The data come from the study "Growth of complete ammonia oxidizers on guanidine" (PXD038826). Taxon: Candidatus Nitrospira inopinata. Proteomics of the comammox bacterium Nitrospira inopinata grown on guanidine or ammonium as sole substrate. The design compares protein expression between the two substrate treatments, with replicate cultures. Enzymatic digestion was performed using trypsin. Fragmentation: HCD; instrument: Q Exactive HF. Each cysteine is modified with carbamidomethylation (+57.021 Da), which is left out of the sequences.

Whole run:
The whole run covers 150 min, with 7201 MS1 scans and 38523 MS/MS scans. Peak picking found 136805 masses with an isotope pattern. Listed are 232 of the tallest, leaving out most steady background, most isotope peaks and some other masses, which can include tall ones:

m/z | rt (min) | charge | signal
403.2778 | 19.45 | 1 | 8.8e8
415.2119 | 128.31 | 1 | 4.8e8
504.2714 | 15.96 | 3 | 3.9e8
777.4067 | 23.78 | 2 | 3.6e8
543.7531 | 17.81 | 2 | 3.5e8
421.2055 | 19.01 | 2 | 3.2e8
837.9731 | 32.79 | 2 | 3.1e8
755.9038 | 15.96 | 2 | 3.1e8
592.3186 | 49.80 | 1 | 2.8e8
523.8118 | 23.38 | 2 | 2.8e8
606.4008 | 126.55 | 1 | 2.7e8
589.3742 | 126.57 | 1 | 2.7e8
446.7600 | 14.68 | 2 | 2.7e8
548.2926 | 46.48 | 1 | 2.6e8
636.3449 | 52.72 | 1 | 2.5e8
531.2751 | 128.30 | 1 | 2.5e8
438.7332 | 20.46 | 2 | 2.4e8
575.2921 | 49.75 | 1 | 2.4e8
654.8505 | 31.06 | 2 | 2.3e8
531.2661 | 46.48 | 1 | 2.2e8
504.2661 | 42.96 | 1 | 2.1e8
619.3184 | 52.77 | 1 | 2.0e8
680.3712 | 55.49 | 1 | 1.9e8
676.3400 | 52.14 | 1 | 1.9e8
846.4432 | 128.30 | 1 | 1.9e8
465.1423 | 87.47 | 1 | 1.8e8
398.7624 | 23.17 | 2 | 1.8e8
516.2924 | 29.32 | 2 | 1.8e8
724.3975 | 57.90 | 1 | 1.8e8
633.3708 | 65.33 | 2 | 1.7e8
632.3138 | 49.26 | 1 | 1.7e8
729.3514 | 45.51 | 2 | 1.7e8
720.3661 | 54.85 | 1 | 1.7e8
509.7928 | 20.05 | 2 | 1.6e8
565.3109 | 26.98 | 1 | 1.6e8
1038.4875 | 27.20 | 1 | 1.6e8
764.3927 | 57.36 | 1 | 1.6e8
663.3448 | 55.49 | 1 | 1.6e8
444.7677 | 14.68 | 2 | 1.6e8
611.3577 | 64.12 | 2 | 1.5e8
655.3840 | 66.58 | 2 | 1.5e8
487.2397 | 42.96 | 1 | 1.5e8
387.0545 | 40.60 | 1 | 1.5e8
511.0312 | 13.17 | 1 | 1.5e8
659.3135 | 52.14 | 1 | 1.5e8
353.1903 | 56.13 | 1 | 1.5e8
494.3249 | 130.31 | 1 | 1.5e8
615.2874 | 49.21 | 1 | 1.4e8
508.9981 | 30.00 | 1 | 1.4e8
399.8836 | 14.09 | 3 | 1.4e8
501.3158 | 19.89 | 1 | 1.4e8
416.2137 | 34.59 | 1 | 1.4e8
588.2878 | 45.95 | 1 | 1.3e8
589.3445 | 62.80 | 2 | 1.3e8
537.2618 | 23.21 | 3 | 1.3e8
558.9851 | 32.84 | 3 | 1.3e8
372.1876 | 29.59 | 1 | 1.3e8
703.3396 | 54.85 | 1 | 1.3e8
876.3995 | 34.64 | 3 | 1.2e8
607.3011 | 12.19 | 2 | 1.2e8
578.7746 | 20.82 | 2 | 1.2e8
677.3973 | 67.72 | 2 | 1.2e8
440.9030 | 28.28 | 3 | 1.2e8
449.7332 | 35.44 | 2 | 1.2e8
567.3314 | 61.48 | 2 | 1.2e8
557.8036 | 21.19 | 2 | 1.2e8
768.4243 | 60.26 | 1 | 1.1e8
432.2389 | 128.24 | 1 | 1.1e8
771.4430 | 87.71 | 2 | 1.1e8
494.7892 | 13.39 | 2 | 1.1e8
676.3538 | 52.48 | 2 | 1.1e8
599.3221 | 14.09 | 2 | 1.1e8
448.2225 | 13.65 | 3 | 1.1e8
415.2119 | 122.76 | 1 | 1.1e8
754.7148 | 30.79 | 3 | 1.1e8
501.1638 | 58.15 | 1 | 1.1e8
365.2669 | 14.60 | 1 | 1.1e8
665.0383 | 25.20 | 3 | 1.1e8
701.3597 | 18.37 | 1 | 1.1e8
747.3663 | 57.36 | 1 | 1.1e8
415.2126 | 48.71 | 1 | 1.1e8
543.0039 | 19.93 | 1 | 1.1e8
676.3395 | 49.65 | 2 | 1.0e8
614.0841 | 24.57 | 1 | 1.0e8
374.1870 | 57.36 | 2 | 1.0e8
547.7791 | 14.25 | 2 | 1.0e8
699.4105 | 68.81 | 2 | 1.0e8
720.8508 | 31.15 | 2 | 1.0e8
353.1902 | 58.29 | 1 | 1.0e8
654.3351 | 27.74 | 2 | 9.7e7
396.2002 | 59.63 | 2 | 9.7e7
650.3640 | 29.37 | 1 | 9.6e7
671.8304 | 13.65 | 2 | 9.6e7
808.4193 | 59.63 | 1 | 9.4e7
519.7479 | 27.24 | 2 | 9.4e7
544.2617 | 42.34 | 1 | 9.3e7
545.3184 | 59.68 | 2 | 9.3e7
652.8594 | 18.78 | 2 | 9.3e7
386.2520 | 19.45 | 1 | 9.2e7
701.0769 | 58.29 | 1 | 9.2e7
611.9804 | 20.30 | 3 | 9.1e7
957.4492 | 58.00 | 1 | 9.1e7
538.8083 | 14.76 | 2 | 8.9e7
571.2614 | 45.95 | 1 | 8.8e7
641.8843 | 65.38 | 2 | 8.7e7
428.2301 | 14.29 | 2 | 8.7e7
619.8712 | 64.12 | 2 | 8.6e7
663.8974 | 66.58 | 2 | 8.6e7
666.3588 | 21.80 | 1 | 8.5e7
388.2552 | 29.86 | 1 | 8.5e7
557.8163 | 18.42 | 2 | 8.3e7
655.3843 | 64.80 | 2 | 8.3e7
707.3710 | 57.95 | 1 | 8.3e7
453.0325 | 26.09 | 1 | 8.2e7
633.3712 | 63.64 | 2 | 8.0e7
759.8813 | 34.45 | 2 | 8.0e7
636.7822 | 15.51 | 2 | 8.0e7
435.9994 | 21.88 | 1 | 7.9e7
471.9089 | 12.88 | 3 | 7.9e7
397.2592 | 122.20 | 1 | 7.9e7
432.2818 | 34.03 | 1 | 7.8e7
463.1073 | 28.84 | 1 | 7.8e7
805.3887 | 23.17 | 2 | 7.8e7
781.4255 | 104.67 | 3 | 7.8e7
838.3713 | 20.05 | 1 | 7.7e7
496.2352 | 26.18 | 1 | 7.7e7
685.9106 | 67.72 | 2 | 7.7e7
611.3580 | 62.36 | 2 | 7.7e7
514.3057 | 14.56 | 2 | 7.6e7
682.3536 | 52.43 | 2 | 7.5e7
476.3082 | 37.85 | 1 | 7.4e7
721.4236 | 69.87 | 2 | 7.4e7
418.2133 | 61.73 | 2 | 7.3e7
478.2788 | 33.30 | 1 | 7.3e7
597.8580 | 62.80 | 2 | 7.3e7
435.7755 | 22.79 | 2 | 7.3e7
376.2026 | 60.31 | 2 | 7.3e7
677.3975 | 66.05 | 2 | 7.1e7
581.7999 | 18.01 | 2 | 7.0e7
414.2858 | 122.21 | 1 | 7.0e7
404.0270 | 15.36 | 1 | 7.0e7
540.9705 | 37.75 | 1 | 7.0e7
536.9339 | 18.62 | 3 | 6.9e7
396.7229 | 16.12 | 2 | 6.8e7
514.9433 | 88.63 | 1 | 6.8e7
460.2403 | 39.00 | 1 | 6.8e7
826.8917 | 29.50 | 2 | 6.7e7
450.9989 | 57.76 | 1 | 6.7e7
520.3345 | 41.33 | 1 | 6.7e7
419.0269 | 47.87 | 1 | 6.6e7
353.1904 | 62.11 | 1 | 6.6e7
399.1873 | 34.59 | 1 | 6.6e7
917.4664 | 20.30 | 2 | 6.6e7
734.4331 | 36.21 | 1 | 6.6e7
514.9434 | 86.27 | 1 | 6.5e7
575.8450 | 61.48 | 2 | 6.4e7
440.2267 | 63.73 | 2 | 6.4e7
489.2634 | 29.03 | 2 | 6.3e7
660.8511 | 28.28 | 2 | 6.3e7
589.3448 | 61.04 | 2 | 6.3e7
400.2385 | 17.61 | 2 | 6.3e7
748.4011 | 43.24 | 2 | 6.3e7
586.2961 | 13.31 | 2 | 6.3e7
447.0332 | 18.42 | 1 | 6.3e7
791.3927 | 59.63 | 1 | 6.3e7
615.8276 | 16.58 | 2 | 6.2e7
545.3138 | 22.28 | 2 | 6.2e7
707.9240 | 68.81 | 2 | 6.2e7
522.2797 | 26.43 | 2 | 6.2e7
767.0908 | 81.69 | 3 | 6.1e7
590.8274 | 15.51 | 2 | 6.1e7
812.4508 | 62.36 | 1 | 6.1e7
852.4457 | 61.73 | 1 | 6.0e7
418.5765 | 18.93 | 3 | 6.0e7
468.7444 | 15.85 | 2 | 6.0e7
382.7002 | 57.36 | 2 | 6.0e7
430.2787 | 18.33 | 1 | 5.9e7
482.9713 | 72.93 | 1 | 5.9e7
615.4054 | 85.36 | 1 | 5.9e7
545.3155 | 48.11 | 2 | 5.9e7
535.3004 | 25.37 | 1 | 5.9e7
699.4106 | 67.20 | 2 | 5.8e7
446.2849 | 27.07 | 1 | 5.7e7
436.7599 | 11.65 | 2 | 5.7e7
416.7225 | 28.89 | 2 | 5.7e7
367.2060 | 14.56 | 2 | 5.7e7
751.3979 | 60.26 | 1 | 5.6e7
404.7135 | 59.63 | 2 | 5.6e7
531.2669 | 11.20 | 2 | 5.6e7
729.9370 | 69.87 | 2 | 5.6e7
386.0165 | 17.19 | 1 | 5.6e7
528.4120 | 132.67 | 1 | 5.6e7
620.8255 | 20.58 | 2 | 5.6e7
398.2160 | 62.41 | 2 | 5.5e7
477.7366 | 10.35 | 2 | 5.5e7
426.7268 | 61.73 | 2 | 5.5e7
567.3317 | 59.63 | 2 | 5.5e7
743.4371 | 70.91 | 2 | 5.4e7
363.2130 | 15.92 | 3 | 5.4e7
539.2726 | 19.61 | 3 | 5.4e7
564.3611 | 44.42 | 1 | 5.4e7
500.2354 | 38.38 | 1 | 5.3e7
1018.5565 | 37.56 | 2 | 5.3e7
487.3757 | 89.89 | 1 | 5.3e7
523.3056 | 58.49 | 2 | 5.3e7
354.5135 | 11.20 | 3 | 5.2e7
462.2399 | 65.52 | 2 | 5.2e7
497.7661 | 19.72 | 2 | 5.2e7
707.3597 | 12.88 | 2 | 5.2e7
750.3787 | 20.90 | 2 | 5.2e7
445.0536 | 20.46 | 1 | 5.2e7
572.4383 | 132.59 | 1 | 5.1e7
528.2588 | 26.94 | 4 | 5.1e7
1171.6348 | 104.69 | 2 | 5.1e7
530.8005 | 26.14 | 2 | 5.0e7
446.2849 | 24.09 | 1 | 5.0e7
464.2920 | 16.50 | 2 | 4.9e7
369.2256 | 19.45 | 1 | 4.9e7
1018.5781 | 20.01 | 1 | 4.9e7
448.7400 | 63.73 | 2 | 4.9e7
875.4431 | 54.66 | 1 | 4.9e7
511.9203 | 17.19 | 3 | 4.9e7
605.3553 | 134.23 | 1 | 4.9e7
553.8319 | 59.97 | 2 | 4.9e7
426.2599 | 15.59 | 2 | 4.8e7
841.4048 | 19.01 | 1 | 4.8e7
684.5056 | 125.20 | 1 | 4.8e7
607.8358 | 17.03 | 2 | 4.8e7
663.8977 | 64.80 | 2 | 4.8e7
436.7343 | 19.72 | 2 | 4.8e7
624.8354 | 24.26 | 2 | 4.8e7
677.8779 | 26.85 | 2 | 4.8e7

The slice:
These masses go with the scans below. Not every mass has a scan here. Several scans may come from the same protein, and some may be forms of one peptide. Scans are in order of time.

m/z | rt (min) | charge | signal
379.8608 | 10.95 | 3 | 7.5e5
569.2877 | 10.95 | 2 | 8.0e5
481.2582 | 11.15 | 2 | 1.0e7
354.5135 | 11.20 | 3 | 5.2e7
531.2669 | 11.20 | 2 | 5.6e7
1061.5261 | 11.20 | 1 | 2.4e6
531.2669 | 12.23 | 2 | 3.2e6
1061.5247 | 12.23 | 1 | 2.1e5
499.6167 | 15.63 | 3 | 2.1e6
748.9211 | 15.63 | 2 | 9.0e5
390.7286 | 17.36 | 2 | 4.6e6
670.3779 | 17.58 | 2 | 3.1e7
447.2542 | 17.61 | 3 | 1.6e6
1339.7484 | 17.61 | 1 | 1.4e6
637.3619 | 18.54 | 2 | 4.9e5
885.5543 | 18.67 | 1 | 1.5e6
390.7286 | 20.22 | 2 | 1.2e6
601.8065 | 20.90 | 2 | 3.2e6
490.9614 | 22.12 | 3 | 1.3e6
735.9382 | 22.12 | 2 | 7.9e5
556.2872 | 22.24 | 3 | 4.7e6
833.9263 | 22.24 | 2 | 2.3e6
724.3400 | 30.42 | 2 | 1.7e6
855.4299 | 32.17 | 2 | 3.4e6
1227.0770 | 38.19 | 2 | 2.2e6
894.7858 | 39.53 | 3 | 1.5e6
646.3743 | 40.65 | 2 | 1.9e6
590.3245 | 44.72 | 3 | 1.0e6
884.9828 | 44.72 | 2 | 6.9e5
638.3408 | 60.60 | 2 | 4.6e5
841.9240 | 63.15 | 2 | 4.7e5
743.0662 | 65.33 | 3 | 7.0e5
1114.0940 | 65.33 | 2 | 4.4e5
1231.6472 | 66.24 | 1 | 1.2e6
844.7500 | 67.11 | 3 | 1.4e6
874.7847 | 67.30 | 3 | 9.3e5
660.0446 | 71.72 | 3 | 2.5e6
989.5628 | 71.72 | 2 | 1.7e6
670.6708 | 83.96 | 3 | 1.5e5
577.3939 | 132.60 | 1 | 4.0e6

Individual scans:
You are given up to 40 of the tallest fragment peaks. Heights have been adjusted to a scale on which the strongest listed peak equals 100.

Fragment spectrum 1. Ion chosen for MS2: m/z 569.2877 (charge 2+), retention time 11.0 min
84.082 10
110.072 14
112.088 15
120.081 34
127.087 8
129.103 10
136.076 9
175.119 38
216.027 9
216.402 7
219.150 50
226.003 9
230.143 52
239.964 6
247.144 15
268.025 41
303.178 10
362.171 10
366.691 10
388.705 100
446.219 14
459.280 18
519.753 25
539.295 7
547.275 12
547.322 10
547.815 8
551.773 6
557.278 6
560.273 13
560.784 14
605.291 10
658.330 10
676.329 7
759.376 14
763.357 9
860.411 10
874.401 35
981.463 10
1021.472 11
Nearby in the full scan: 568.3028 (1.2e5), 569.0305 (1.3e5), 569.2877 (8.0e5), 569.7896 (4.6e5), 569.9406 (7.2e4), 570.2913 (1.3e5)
Ions assigned:
175.119 → y1
303.178 → y2
459.280 → y3
388.705 → y6^2
446.219 → y7^2
519.753 → y8^2
247.144 → b2
362.171 → b3
557.278 → y4-NH3
658.330 → y5-NH3
759.376 → y6-NH3
874.401 → y7-NH3
1021.472 → y8-NH3
219.150 → a2
112.088 → imm R-NH3
120.081 → imm F
Proposed peptides:
1. VFDTTDRQR (very strong, 99%)

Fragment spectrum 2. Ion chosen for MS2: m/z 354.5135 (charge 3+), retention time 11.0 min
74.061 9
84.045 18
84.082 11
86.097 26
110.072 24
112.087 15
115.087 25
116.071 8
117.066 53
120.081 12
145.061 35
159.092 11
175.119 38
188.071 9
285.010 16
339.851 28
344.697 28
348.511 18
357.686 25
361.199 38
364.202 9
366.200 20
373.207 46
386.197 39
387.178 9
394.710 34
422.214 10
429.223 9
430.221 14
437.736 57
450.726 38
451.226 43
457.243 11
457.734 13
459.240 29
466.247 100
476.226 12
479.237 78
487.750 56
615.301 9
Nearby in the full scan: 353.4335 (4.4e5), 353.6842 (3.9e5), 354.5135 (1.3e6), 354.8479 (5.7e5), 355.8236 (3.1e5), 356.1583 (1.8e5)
Ions assigned:
175.119 → y1
459.240 → y8^2
487.750 → y9^2
145.061 → b2
457.243 → y4-NH3
450.726 → y8-NH3^2
479.237 → y9-NH3^2
117.066 → a2
348.511 → precursor-H2O^3
74.061 → imm T
84.045 → imm E-H2O
112.087 → imm R-NH3
451.226 → y8-NH3^2 M+1
Proposed peptides:
1. SGETVNAVER (strong, 90%)

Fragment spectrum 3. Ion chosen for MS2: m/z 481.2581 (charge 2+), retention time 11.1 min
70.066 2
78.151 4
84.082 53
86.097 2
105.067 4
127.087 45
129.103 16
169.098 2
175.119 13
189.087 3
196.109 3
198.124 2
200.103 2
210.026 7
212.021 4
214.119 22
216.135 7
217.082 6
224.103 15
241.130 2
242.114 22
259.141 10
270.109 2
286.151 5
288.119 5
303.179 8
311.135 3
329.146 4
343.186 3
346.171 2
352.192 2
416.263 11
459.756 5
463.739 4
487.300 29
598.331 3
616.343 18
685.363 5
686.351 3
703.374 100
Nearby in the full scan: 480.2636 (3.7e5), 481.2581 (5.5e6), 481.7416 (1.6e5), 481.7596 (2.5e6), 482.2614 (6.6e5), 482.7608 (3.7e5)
Ions assigned:
175.119 → y1
303.179 → y2
416.263 → y3
487.300 → y4
616.343 → y5
703.374 → y6
352.192 → y6^2
259.141 → b2
346.171 → b3
286.151 → y2-NH3
598.331 → y5-H2O
685.363 → y6-H2O
686.351 → y6-NH3
343.186 → y6-H2O^2
241.130 → b2-H2O
242.114 → b2-NH3
329.146 → b3-NH3
189.087 → internal SE-CO
217.082 → internal SE
270.109 → internal SEA-H2O
288.119 → internal SEA
86.097 → imm L/I
Proposed peptides:
1. SK[Carbamyl]SEALQR (moderate, 75%)
2. [Carbamyl]-SKSEALQR (very weak, 10%)

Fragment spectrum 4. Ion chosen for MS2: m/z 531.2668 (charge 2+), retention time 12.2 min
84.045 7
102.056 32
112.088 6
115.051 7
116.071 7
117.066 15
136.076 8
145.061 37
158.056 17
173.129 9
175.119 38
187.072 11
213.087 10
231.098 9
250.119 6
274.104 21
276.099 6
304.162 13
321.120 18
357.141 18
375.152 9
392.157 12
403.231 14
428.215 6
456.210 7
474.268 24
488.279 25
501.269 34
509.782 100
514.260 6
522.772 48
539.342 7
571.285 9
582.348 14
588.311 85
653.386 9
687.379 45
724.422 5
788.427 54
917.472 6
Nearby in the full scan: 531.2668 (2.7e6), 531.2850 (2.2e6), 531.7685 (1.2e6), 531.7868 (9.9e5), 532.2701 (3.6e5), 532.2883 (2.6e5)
Ions assigned:
175.119 → y1
304.162 → y2
403.231 → y3
474.268 → y4
588.311 → y5
687.379 → y6
788.427 → y7
917.472 → y8
145.061 → b2
274.104 → b3
375.152 → b4
571.285 → y5-NH3
357.141 → b4-H2O
456.210 → b5-H2O
117.066 → a2
187.072 → internal GE
213.087 → internal ET-H2O
231.098 → internal ET
84.045 → imm E-H2O
102.056 → imm E
112.088 → imm R-NH3
Proposed peptides:
1. SGETVNAVER (very strong, 99%)

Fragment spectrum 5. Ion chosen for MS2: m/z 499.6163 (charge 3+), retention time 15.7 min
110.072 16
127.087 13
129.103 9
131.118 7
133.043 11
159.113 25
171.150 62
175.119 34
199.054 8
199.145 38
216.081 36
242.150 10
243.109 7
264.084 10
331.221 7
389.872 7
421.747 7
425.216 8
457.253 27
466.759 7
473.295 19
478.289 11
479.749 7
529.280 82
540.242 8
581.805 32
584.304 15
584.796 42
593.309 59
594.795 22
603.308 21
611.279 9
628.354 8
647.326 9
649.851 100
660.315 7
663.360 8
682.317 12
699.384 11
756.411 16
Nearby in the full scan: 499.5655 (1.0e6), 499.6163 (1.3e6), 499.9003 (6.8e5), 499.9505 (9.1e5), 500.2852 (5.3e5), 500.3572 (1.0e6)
Ions assigned:
175.119 → y1
331.221 → y2
473.295 → y4
529.280 → y11^2
593.309 → y12^2
649.851 → y13^2
699.384 → y14^2
199.145 → b2
584.796 → y12-NH3^2
171.150 → a2
242.150 → internal IQ
243.109 → internal QGG
Proposed peptides:
1. VVIQGGQAGVN[Deamidated]AARR (strong, 90%)

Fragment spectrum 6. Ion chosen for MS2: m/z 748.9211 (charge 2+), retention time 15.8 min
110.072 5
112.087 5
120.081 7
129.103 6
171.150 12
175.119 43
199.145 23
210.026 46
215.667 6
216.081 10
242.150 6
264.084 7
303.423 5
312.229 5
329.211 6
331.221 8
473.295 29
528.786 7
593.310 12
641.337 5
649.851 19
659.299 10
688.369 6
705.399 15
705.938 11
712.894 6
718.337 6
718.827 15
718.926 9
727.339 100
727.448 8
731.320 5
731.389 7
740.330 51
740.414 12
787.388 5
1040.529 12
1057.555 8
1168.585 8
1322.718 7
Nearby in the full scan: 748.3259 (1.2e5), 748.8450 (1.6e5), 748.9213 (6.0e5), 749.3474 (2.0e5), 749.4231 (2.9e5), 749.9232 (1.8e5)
The same neutral mass as scan 5, at another charge and at about the same time. Recurring here: that scan's b2, y1, y2, y4, y12^2 and y13^2.
Ions assigned:
175.119 → y1
331.221 → y2
473.295 → y4
1057.555 → y11
593.310 → y12^2
649.851 → y13^2
199.145 → b2
312.229 → b3
1322.718 → b14
1040.529 → y11-NH3
1168.585 → y12-NH3
641.337 → y13-NH3^2
171.150 → a2
112.087 → imm R-NH3
Proposed peptides:
1. VVIQGGQAGVN[Deamidated]AARR (moderate, 80%)

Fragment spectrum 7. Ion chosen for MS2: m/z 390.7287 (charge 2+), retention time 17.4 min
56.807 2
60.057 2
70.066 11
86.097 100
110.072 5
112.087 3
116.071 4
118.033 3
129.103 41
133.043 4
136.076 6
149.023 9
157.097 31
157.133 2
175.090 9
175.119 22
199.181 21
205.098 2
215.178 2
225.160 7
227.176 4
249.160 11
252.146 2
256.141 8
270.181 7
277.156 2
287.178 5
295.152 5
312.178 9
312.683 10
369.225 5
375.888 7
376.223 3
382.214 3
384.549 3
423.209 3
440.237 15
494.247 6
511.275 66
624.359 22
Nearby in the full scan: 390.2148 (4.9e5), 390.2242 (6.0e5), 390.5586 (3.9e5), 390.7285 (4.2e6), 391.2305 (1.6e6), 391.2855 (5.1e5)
Ions assigned:
175.119 → y1
511.275 → y5
256.141 → y5^2
624.359 → y6
312.683 → y6^2
157.097 → b1
270.181 → b2
494.247 → y5-NH3
129.103 → a1
382.214 → precursor-NH3^2
86.097 → imm L/I
110.072 → imm H
112.087 → imm R-NH3
Proposed peptides:
1. [Carbamyl]-LLGAHAR (weak, 50%)
2. [Carbamyl]-LLGAAHR (very weak, 10%)
3. [Carbamyl]-LLAGHAR (very weak, 10%)

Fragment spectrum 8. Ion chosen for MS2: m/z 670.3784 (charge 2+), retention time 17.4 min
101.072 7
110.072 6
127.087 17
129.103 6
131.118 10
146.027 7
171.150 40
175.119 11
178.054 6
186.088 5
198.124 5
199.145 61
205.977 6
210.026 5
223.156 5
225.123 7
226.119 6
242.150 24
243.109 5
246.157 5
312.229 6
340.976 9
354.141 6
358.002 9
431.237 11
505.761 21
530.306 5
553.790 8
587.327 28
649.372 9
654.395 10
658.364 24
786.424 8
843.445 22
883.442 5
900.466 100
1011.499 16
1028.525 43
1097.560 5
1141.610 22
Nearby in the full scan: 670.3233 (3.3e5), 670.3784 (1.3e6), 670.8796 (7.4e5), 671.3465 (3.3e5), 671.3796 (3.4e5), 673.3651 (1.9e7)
Ions assigned:
175.119 → y1
246.157 → y2
431.237 → y4
530.306 → y5
587.327 → y6
658.364 → y7
786.424 → y8
843.445 → y9
900.466 → y10
1028.525 → y11
1141.610 → y12
199.145 → b2
312.229 → b3
883.442 → y10-NH3
1011.499 → y11-NH3
171.150 → a2
186.088 → internal QG
242.150 → internal IQ
243.109 → internal QGG
101.072 → imm Q
Proposed peptides:
1. VVIQGGQAGVNAAR (very strong, 99%)

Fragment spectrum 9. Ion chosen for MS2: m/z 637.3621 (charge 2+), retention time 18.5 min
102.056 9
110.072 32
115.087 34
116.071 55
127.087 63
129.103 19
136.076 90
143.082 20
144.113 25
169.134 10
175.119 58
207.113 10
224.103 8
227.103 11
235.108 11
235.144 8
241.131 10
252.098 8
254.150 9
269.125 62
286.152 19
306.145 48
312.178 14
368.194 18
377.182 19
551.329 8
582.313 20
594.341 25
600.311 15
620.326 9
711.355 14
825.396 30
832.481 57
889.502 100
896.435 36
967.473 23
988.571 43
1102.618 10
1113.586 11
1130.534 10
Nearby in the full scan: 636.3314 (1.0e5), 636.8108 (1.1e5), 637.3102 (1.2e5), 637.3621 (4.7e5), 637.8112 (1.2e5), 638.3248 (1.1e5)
Ions assigned:
175.119 → y1
312.178 → y2
832.481 → y8
889.502 → y9
988.571 → y10
1102.618 → y11
286.152 → b2
269.125 → b2-NH3
368.194 → b3-NH3
144.113 → a1
254.150 → internal VGP
110.072 → imm H
Proposed peptides:
1. K[Carbamyl]NVGPVPGIGHR (moderate, 80%)
2. [Carbamyl]-KNVGPVPGIGHR (very weak, 10%)

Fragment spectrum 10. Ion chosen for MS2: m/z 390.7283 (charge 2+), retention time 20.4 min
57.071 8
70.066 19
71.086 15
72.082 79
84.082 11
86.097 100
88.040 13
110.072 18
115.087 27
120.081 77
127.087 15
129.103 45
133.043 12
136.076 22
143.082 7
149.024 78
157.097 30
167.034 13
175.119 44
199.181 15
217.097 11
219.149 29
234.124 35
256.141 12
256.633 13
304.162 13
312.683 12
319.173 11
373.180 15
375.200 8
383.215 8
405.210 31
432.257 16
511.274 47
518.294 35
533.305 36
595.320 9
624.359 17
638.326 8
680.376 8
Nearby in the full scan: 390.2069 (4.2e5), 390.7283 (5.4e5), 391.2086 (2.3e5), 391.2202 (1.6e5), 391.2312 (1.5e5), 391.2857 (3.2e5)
Ions assigned:
175.119 → y1
383.215 → y3
511.274 → y5
256.141 → y5^2
624.359 → y6
312.683 → y6^2
157.097 → b1
129.103 → a1
86.097 → imm L/I
110.072 → imm H
Proposed peptides:
1. [Carbamyl]-LLGAHAR (strong, 85%)

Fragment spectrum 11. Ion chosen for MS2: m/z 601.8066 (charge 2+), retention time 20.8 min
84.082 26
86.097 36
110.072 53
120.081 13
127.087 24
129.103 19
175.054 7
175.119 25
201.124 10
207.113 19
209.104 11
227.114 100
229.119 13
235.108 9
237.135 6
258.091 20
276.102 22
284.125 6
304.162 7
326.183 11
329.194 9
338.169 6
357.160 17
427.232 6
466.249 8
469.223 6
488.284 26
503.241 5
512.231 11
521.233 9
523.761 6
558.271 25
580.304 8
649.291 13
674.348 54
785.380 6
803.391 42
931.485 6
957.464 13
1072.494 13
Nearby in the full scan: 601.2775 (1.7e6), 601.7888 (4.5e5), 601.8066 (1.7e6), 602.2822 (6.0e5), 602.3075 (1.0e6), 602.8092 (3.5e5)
Ions assigned: nothing assigned
Proposed peptides: unidentified

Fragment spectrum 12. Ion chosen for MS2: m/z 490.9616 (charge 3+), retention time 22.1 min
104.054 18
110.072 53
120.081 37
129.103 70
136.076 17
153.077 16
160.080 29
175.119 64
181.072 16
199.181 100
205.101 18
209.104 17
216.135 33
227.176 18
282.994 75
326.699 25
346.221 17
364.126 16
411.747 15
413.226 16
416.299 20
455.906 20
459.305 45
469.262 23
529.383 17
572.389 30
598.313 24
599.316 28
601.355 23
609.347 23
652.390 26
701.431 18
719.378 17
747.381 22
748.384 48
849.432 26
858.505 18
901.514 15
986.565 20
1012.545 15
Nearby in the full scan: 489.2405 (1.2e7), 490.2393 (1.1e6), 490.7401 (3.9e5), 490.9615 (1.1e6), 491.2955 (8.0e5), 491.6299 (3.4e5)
Ions assigned:
175.119 → y1
346.221 → y2
459.305 → y3
572.389 → y4
701.431 → y5
901.514 → y7
227.176 → b2
1012.545 → y8-NH3
199.181 → a2
Proposed peptides:
1. LISKQEAEIIK[Carbamyl]R (strong, 90%)

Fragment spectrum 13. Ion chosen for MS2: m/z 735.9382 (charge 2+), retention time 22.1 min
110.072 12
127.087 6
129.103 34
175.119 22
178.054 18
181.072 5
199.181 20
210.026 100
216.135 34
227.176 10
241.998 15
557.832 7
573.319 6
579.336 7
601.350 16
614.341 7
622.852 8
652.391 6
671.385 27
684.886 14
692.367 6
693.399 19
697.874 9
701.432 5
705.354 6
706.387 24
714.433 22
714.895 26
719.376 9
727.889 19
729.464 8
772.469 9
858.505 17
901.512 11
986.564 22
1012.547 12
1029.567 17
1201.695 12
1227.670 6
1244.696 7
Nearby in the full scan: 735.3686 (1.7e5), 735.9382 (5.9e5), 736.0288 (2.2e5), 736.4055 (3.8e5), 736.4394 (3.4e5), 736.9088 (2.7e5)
Same neutral mass as scan 12, in a different charge state and at about the same time. Shared peaks include scan 12's b2, y1, y5 and y7.
Ions assigned:
175.119 → y1
701.432 → y5
772.469 → y6
901.512 → y7
1029.567 → y8
579.336 → y9^2
1244.696 → y10
622.852 → y10^2
227.176 → b2
1012.547 → y8-NH3
1227.670 → y10-NH3
614.341 → y10-NH3^2
199.181 → a2
Proposed peptides:
1. LISKQEAEIIK[Carbamyl]R (moderate, 80%)

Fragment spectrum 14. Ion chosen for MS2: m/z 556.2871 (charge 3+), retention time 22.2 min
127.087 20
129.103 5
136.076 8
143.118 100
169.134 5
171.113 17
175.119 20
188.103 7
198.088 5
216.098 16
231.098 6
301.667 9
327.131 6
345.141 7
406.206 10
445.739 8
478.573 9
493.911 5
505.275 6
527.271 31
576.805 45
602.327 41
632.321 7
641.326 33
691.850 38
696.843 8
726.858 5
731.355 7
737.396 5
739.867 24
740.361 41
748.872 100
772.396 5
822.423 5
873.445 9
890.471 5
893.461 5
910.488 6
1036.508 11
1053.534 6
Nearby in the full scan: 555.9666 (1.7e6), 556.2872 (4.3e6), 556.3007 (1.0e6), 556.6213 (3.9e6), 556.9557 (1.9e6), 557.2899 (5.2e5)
Ions assigned:
175.119 → y1
890.471 → y7
445.739 → y7^2
1053.534 → y8
527.271 → y8^2
576.805 → y9^2
641.326 → y10^2
691.850 → y11^2
748.872 → y12^2
171.113 → b2
772.396 → y6-NH3
873.445 → y7-NH3
1036.508 → y8-NH3
632.321 → y10-H2O^2
739.867 → y12-H2O^2
740.361 → y12-NH3^2
143.118 → a2
188.103 → internal NT-CO
198.088 → internal NT-H2O
216.098 → internal NT
231.098 → internal TE
327.131 → internal NTE-H2O
345.141 → internal NTE
136.076 → imm Y
Proposed peptides:
1. GINTEVYTTEEVRR (very strong, 99%)

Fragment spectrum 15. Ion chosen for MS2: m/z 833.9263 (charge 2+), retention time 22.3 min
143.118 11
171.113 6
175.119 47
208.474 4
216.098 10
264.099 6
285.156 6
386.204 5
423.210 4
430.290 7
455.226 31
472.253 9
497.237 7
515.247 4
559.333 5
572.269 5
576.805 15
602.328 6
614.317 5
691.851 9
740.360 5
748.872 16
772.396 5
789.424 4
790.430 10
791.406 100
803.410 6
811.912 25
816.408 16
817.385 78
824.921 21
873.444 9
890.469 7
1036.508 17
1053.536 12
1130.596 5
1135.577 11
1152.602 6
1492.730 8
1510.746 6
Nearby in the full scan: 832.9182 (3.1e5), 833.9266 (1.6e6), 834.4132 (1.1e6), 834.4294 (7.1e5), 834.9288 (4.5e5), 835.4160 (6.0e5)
Same neutral mass as scan 14, at another charge and at about the same time. Shared peaks include that scan's b2, y1, y7, y8, y9^2, y11^2 and y12^2.
Ions assigned:
175.119 → y1
430.290 → y3
559.333 → y4
789.424 → y6
890.469 → y7
1053.536 → y8
1152.602 → y9
576.805 → y9^2
691.851 → y11^2
748.872 → y12^2
171.113 → b2
285.156 → b3
386.204 → b4
515.247 → b5
614.317 → b6
1492.730 → b13
772.396 → y6-NH3
873.444 → y7-NH3
1036.508 → y8-NH3
1135.577 → y9-NH3
740.360 → y12-NH3^2
497.237 → b5-H2O
143.118 → a2
824.921 → precursor-H2O^2
216.098 → internal NT
Proposed peptides:
1. GINTEVYTTEEVRR (very strong, 99%)

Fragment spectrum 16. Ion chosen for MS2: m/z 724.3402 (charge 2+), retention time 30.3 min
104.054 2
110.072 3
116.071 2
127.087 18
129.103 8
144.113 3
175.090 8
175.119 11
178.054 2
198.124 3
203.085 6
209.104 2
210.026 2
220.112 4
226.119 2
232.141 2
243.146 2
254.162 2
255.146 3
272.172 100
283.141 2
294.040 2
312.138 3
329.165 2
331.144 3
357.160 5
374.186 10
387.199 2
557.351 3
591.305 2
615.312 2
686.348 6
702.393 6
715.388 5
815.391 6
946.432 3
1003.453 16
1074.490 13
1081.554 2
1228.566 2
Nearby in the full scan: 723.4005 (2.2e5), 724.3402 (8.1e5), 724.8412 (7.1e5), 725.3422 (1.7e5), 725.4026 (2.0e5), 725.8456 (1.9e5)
Ions assigned:
175.119 → y1
272.172 → y2
387.199 → y3
615.312 → y5
686.348 → y6
815.391 → y7
1003.453 → y9
1074.490 → y10
203.085 → b2
374.186 → b3
254.162 → y2-H2O
255.146 → y2-NH3
1228.566 → y11-NH3
357.160 → b3-NH3
175.090 → a2
243.146 → internal K[Carbamyl]A
104.054 → imm M
Proposed peptides:
1. AMK[Carbamyl]AGMEALDDPR (strong, 90%)

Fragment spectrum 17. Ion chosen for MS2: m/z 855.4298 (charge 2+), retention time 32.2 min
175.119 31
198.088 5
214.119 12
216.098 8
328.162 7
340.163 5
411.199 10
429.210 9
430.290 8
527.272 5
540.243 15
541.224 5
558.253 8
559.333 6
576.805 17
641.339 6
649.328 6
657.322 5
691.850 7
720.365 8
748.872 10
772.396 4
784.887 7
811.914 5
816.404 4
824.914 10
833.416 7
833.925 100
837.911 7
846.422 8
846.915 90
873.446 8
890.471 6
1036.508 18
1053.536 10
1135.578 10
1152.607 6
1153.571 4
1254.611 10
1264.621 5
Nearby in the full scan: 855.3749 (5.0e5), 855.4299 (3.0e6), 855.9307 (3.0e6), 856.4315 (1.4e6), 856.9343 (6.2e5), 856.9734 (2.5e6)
Against scan 14, the neutral mass is about 43.01 Da heavier. The peaks in common include scan 14's y1, y7, y8, y8^2, y9^2, y11^2 and y12^2. Shifted by that mass: scan 14's b2 to 214.119.
Ions assigned:
175.119 → y1
430.290 → y3
559.333 → y4
890.471 → y7
1053.536 → y8
527.272 → y8^2
1152.607 → y9
576.805 → y9^2
691.850 → y11^2
748.872 → y12^2
214.119 → b2
328.162 → b3
429.210 → b4
558.253 → b5
657.322 → b6
772.396 → y6-NH3
873.446 → y7-NH3
1036.508 → y8-NH3
1135.578 → y9-NH3
1264.621 → y10-NH3
411.199 → b4-H2O
540.243 → b5-H2O
541.224 → b5-NH3
846.422 → precursor-H2O^2
846.915 → precursor-NH3^2
198.088 → internal NT-H2O
216.098 → internal NT
Proposed peptides:
1. [Carbamyl]-GINTEVYTTEEVRR (strong, 85%)

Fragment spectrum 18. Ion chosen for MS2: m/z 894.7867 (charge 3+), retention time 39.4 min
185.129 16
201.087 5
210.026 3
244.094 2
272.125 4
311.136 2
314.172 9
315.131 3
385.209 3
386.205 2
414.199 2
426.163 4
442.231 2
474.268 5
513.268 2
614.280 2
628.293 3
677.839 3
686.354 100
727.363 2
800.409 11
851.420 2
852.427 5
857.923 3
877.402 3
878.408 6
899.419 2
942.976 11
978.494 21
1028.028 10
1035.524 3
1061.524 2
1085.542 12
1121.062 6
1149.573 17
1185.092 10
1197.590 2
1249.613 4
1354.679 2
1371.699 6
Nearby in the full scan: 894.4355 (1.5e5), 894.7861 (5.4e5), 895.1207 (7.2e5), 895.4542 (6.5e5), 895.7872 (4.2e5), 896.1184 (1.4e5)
Ions assigned:
474.268 → y4
1061.524 → y10
1371.699 → y13
686.354 → y13^2
800.409 → y15^2
857.923 → y16^2
942.976 → y18^2
978.494 → y19^2
1028.028 → y20^2
1085.542 → y21^2
1121.062 → y22^2
1149.573 → y23^2
1185.092 → y24^2
1249.613 → y25^2
185.129 → b2
314.172 → b3
385.209 → b4
442.231 → b5
513.268 → b6
628.293 → b7
727.363 → b8
386.205 → y3-NH3
1354.679 → y13-NH3
677.839 → y13-NH3^2
201.087 → internal AE
244.094 → internal GAD
272.125 → internal AEA
315.131 → internal AGAD
414.199 → internal NAVE
Proposed peptides:
1. LAEAGADVAVADLDPGRSGETVNAVER (very strong, 99%)

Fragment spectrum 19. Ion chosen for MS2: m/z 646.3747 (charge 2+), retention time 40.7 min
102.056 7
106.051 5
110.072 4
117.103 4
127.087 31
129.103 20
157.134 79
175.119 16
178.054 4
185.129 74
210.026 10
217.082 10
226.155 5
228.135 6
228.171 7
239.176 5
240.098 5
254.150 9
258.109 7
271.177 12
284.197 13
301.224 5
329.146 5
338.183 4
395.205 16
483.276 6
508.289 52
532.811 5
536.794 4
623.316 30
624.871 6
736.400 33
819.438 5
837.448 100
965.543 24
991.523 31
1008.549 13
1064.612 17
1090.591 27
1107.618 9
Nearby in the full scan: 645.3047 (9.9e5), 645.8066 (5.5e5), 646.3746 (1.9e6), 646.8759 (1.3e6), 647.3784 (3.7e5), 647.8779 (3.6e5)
Ions assigned:
175.119 → y1
338.183 → y2
395.205 → y3
508.289 → y4
623.316 → y5
736.400 → y6
837.448 → y7
1008.549 → y8
1107.618 → y9
185.129 → b2
284.197 → b3
819.438 → y7-H2O
991.523 → y8-NH3
1090.591 → y9-NH3
157.134 → a2
271.177 → internal VK[Carbamyl]
Proposed peptides:
1. AIVK[Carbamyl]TLDLGYR (moderate, 80%)
2. [Carbamyl]-AIVKTLDLGYR (very weak, 10%)

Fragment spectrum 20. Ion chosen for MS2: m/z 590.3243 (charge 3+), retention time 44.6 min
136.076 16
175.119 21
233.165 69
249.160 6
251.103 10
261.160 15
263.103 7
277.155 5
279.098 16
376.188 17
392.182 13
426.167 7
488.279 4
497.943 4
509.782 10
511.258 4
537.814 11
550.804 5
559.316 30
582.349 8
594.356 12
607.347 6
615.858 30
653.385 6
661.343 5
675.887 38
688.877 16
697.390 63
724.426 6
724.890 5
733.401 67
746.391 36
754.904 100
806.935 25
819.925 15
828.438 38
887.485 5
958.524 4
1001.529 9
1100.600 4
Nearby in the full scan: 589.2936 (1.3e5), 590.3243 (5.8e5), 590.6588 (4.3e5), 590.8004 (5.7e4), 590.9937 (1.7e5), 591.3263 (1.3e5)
Ions assigned:
175.119 → y1
509.782 → y8^2
559.316 → y9^2
615.858 → y10^2
697.390 → y11^2
754.904 → y12^2
828.438 → y13^2
261.160 → b2
376.188 → b3
582.349 → y4-NH3
653.385 → y5-NH3
724.426 → y6-NH3
887.485 → y7-NH3
1001.529 → y8-NH3
1100.600 → y9-NH3
550.804 → y9-NH3^2
607.347 → y10-NH3^2
688.877 → y11-NH3^2
746.391 → y12-NH3^2
819.925 → y13-NH3^2
733.401 → b6-H2O
233.165 → a2
249.160 → internal YL-CO
251.103 → internal DY-CO
263.103 → internal FD
277.155 → internal YL
279.098 → internal DY
392.182 → internal DYL
426.167 → internal FDY
136.076 → imm Y
Proposed peptides:
1. LFDYLVNYAAPK[Carbamyl]RR (strong, 90%)

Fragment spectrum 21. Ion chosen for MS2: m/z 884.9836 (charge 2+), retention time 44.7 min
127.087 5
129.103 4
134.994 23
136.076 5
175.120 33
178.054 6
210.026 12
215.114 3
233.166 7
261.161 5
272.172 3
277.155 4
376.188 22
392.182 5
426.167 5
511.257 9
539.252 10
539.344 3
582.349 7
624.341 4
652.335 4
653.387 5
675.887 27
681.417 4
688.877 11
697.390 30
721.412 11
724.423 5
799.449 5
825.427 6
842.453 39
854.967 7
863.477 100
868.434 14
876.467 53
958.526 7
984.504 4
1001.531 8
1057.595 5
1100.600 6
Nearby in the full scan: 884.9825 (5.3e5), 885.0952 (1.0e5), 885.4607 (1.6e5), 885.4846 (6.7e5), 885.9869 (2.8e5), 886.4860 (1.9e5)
Ions assigned:
175.120 → y1
697.390 → y11^2
261.161 → b2
376.188 → b3
539.252 → b4
652.335 → b5
582.349 → y4-NH3
653.387 → y5-NH3
724.423 → y6-NH3
1001.531 → y8-NH3
1100.600 → y9-NH3
688.877 → y11-NH3^2
233.166 → a2
511.257 → a4
624.341 → a5
876.467 → precursor-NH3^2
277.155 → internal YL
392.182 → internal DYL
426.167 → internal FDY
136.076 → imm Y
Proposed peptides:
1. LFDYLVNYAAPK[Carbamyl]RR (very weak, 35%)

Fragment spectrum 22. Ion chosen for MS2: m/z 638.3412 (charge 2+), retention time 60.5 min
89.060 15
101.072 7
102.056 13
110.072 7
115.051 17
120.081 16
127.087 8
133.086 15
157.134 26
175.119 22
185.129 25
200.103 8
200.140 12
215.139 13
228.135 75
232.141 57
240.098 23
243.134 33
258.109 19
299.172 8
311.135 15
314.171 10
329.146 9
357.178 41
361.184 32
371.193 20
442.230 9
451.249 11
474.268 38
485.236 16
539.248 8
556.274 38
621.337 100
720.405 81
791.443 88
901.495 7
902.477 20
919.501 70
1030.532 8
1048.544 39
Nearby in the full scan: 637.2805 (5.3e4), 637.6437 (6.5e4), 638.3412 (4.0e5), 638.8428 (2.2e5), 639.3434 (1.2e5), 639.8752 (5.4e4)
Ions assigned:
175.119 → y1
232.141 → y2
361.184 → y3
474.268 → y4
621.337 → y5
720.405 → y6
791.443 → y7
919.501 → y8
1048.544 → y9
115.051 → b1
228.135 → b2
357.178 → b3
485.236 → b4
556.274 → b5
901.495 → y8-H2O
902.477 → y8-NH3
451.249 → y8-H2O^2
1030.532 → y9-H2O
539.248 → b5-NH3
200.140 → a2
200.103 → internal QA
215.139 → internal LE-CO
240.098 → internal EQ-H2O
243.134 → internal LE
258.109 → internal EQ
299.172 → internal QAV
311.135 → internal EQA-H2O
329.146 → internal EQA
371.193 → internal LEQ
442.230 → internal LEQA
101.072 → imm Q
102.056 → imm E
120.081 → imm F
Proposed peptides:
1. [Carbamyl]-ALEQAVFLEGR (strong, 90%)

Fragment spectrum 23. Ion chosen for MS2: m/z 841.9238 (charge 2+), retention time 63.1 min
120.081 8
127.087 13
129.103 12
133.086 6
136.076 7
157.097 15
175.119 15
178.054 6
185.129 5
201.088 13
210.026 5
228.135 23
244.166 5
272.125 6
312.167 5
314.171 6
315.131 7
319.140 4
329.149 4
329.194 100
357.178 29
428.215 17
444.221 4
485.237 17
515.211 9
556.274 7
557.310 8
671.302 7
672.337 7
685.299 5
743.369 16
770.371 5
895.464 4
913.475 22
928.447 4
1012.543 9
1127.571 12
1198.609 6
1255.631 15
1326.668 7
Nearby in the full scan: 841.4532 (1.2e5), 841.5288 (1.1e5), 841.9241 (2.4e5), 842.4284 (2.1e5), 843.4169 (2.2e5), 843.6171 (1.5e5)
Ions assigned:
175.119 → y1
329.194 → y3
444.221 → y4
557.310 → y5
672.337 → y6
743.369 → y7
913.475 → y9
1012.543 → y10
1127.571 → y11
1198.609 → y12
1255.631 → y13
1326.668 → y14
157.097 → b1
228.135 → b2
357.178 → b3
428.215 → b4
485.237 → b5
556.274 → b6
671.302 → b7
770.371 → b8
312.167 → y3-NH3
895.464 → y9-H2O
129.103 → a1
201.088 → internal AE
272.125 → internal AEA
315.131 → internal AGAD
329.149 → internal AEAG
Proposed peptides:
1. [Carbamyl]-LAEAGADVAVADLDPGR (strong, 90%)

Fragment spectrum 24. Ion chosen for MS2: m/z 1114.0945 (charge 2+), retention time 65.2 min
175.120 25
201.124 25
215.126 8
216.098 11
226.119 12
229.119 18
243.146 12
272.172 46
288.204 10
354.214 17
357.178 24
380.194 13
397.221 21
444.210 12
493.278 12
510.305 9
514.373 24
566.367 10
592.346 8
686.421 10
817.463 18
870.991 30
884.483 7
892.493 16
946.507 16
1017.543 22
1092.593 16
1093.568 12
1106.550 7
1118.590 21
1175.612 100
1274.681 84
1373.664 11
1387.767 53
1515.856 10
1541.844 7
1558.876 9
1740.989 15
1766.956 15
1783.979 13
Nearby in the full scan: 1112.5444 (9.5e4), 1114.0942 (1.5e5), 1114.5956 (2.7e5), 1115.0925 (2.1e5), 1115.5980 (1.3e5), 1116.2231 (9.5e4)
Ions assigned:
175.120 → y1
288.204 → y2
514.373 → y4
686.421 → y6
817.463 → y7
946.507 → y8
1017.543 → y9
1118.590 → y10
1175.612 → y11
1274.681 → y12
1387.767 → y13
1558.876 → y14
1783.979 → y17
892.493 → y17^2
229.119 → b2
357.178 → b3
444.210 → b4
1541.844 → y14-NH3
1766.956 → y17-NH3
201.124 → a2
216.098 → internal QS
226.119 → internal PGA
243.146 → internal AK[Carbamyl]
397.221 → internal PGAK[Carbamyl]
510.305 → internal PGAK[Carbamyl]I
Proposed peptides:
1. DIQSPGAK[Carbamyl]IVGTAEMGDIILR (strong, 90%)

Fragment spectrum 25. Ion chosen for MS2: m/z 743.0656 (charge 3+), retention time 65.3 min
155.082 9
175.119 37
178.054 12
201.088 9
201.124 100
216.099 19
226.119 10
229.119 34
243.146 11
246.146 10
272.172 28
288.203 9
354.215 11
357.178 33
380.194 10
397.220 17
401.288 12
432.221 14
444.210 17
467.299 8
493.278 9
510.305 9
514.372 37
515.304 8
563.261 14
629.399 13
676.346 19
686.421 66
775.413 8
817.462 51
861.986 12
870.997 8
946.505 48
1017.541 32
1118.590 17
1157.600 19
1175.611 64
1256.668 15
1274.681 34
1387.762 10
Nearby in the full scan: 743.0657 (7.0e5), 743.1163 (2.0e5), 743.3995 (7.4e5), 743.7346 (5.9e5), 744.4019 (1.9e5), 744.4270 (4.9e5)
Same neutral mass as scan 24, in a different charge state and at about the same time. Shared peaks include that scan's y6, y7, y8, y9, y10, y11, y12 and y13.
Ions assigned:
175.119 → y1
288.203 → y2
401.288 → y3
514.372 → y4
629.399 → y5
686.421 → y6
817.462 → y7
946.505 → y8
1017.541 → y9
1118.590 → y10
1175.611 → y11
1274.681 → y12
1387.762 → y13
229.119 → b2
357.178 → b3
444.210 → b4
1157.600 → y11-H2O
1256.668 → y12-H2O
201.124 → a2
155.082 → internal PG
201.088 → internal AE
216.099 → internal QS
226.119 → internal PGA
243.146 → internal AK[Carbamyl]
397.220 → internal PGAK[Carbamyl]
510.305 → internal PGAK[Carbamyl]I
Proposed peptides:
1. DIQSPGAK[Carbamyl]IVGTAEMGDIILR (strong, 90%)

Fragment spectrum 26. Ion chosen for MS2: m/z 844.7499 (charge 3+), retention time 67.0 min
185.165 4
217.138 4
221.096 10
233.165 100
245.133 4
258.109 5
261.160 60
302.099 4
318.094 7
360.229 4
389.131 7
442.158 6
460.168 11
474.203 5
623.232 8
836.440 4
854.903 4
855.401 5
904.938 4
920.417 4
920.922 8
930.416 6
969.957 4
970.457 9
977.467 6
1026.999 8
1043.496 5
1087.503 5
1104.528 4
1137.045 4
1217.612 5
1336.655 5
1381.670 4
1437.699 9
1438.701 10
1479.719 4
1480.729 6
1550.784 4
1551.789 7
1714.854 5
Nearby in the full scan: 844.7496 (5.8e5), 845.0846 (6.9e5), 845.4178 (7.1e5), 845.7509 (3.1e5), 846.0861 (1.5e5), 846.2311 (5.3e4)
Ions assigned:
221.096 → y2
930.416 → y9
1043.496 → y10
1336.655 → y13
1437.699 → y14
1550.784 → y15
261.160 → b2
360.229 → b3
977.467 → y19-NH3^2
233.165 → a2
217.138 → internal ML-CO
245.133 → internal ML
258.109 → internal DAA
302.099 → internal DDA
318.094 → internal SDD
389.131 → internal SDDA
1438.701 → y14 M+1
1551.789 → y15 M+1
Proposed peptides:
1. FLVSDDAAYITGHVLHVN[Deamidated]GGMLMA (moderate, 80%)

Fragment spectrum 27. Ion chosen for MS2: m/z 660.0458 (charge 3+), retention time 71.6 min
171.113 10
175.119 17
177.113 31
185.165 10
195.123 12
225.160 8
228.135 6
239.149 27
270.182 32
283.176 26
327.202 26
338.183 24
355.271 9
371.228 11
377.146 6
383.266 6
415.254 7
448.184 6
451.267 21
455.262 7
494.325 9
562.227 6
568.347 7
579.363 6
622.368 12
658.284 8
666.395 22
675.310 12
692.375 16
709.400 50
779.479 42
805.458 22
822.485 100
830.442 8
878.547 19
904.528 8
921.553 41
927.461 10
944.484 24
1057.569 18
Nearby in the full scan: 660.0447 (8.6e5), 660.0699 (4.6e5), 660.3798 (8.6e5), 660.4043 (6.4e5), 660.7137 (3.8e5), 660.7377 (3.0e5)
Ions assigned:
175.119 → y1
338.183 → y2
451.267 → y3
622.368 → y4
709.400 → y5
822.485 → y6
921.553 → y7
171.113 → b2
270.182 → b3
383.266 → b4
568.347 → b7
830.442 → b9
944.484 → b10
1057.569 → b11
692.375 → y5-NH3
805.458 → y6-NH3
904.528 → y7-NH3
927.461 → b10-NH3
355.271 → a4
228.135 → internal NL
327.202 → internal NLV
377.146 → internal FDN
448.184 → internal AFDN
Proposed peptides:
1. LGVIGGAFDNLVLSK[Carbamyl]LYR (strong, 90%)

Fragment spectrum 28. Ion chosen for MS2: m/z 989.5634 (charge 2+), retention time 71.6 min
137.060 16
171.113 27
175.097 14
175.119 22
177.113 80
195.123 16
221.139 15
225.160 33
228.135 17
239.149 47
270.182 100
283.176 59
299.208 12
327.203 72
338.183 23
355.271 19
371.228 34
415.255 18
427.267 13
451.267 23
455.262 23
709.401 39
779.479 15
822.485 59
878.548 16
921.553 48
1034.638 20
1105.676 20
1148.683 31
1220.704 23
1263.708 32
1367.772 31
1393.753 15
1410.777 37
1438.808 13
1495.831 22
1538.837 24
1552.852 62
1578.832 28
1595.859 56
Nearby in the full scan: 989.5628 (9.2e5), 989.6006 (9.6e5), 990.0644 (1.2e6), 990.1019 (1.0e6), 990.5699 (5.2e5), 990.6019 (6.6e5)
Same neutral mass as scan 27, in a different charge state and at about the same time. Shared peaks include scan 27's b2, b3, y1, y2, y3, y5, y6 and y7.
Ions assigned:
175.119 → y1
338.183 → y2
451.267 → y3
709.401 → y5
822.485 → y6
921.553 → y7
1034.638 → y8
1148.683 → y9
1263.708 → y10
1410.777 → y11
1538.837 → y13
1595.859 → y14
171.113 → b2
270.182 → b3
1393.753 → y11-NH3
1578.832 → y14-NH3
228.135 → internal NL
327.203 → internal NLV
Proposed peptides:
1. LGVIGGAFDNLVLSK[Carbamyl]LYR (strong, 90%)

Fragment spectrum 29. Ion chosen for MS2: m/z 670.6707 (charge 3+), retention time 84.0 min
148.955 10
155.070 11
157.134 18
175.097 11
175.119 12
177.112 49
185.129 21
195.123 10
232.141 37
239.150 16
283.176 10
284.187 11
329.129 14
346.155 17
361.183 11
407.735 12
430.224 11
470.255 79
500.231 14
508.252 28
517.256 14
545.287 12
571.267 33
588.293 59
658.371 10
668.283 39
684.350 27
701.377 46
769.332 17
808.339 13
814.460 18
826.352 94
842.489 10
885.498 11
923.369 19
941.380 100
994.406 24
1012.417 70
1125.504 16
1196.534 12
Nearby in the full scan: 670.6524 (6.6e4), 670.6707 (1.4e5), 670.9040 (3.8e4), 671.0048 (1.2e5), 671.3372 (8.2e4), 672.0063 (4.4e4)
Ions assigned: nothing assigned
Proposed peptides: unassigned

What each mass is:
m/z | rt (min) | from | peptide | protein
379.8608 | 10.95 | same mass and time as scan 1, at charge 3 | VFDTTDRQR | Uncharacterized protein (A0A0S4L0A4)
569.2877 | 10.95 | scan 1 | VFDTTDRQR | Uncharacterized protein (A0A0S4L0A4)
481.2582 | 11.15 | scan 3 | SK[Carbamyl]SEALQR (site uncertain) | aclA
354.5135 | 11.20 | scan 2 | SGETVNAVER | fabG
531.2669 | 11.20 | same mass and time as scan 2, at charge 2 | SGETVNAVER | fabG
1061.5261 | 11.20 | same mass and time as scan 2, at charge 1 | SGETVNAVER | fabG
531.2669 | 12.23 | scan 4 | SGETVNAVER | fabG
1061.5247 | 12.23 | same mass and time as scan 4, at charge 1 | SGETVNAVER | fabG
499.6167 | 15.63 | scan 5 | VVIQGGQAGVN[Deamidated]AARR | aclA
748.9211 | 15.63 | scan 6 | VVIQGGQAGVN[Deamidated]AARR (uncertain) | aclA, if the peptide is right
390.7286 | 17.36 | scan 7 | [Carbamyl]-LLGAHAR (only a guess) | aclA, if the peptide is right
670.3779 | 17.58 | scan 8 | VVIQGGQAGVNAAR | aclA
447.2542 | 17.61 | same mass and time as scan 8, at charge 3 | VVIQGGQAGVNAAR | aclA
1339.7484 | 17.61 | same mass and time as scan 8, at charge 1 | VVIQGGQAGVNAAR | aclA
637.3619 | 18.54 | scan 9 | K[Carbamyl]NVGPVPGIGHR (site uncertain) | aclA
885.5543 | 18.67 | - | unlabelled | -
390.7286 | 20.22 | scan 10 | [Carbamyl]-LLGAHAR | aclA
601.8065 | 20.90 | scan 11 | unlabelled | -
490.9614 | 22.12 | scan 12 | LISKQEAEIIK[Carbamyl]R | aclA
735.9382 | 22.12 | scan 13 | LISKQEAEIIK[Carbamyl]R (uncertain) | aclA, if the peptide is right
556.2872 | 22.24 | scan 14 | GINTEVYTTEEVRR | leuB
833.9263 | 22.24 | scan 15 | GINTEVYTTEEVRR | leuB
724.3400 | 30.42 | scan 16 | AMK[Carbamyl]AGMEALDDPR | aclA
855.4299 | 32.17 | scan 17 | [Carbamyl]-GINTEVYTTEEVRR | leuB
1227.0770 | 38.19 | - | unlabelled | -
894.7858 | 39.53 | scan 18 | LAEAGADVAVADLDPGRSGETVNAVER | fabG
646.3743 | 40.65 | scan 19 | AIVK[Carbamyl]TLDLGYR (site uncertain) | leuB
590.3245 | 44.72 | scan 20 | LFDYLVNYAAPK[Carbamyl]RR | aclA
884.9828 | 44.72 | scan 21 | LFDYLVNYAAPK[Carbamyl]RR (only a guess) | aclA, if the peptide is right
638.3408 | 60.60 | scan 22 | [Carbamyl]-ALEQAVFLEGR | Uncharacterized protein (A0A0S4L0A4)
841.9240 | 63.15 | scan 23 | [Carbamyl]-LAEAGADVAVADLDPGR | fabG
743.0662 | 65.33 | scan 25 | DIQSPGAK[Carbamyl]IVGTAEMGDIILR | leuB
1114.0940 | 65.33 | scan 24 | DIQSPGAK[Carbamyl]IVGTAEMGDIILR | leuB
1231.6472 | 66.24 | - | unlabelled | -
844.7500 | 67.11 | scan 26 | FLVSDDAAYITGHVLHVN[Deamidated]GGMLMA (uncertain) | fabG, if the peptide is right
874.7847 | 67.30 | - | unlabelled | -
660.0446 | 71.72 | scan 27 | LGVIGGAFDNLVLSK[Carbamyl]LYR | aclA
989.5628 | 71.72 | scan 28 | LGVIGGAFDNLVLSK[Carbamyl]LYR | aclA
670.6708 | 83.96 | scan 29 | unlabelled | -
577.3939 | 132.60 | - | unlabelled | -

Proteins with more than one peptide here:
- Scans 1 and 22: 2 peptides of Uncharacterized protein (NITINOP_3322, A0A0S4L0A4, Candidatus Nitrospira). These scans cover residues 74-82 and 193-203 of its 206 residues.
- Scans 2, 4, 18 and 23: 3 peptides of 3-oxoacyl-[acyl-carrier-protein] reductase (fabG, A0A0S4KU73, Candidatus Nitrospira). These scans cover residues 27-53 of its 249 residues. Scan 26 may belong here too.
- Scans 3, 5, 8, 9, 10, 12, 16, 20, 27 and 28: 9 peptides of ATP citrate lyase, alpha subunit (aclA, A0A0S4KLD0, Candidatus Nitrospira). These scans cover residues 11-25, 91-103, 121-127, 149-166, 288-295, 396-407, 480-491 and 587-600 of its 606 residues. Scans 6, 7, 13 and 21 may belong here too.
- Scans 14, 15, 17, 19, 24 and 25: 3 peptides of 3-isopropylmalate dehydrogenase (leuB, A0A0S4KTR1, Candidatus Nitrospira). These scans cover residues 158-171, 321-331 and 334-354 of its 357 residues.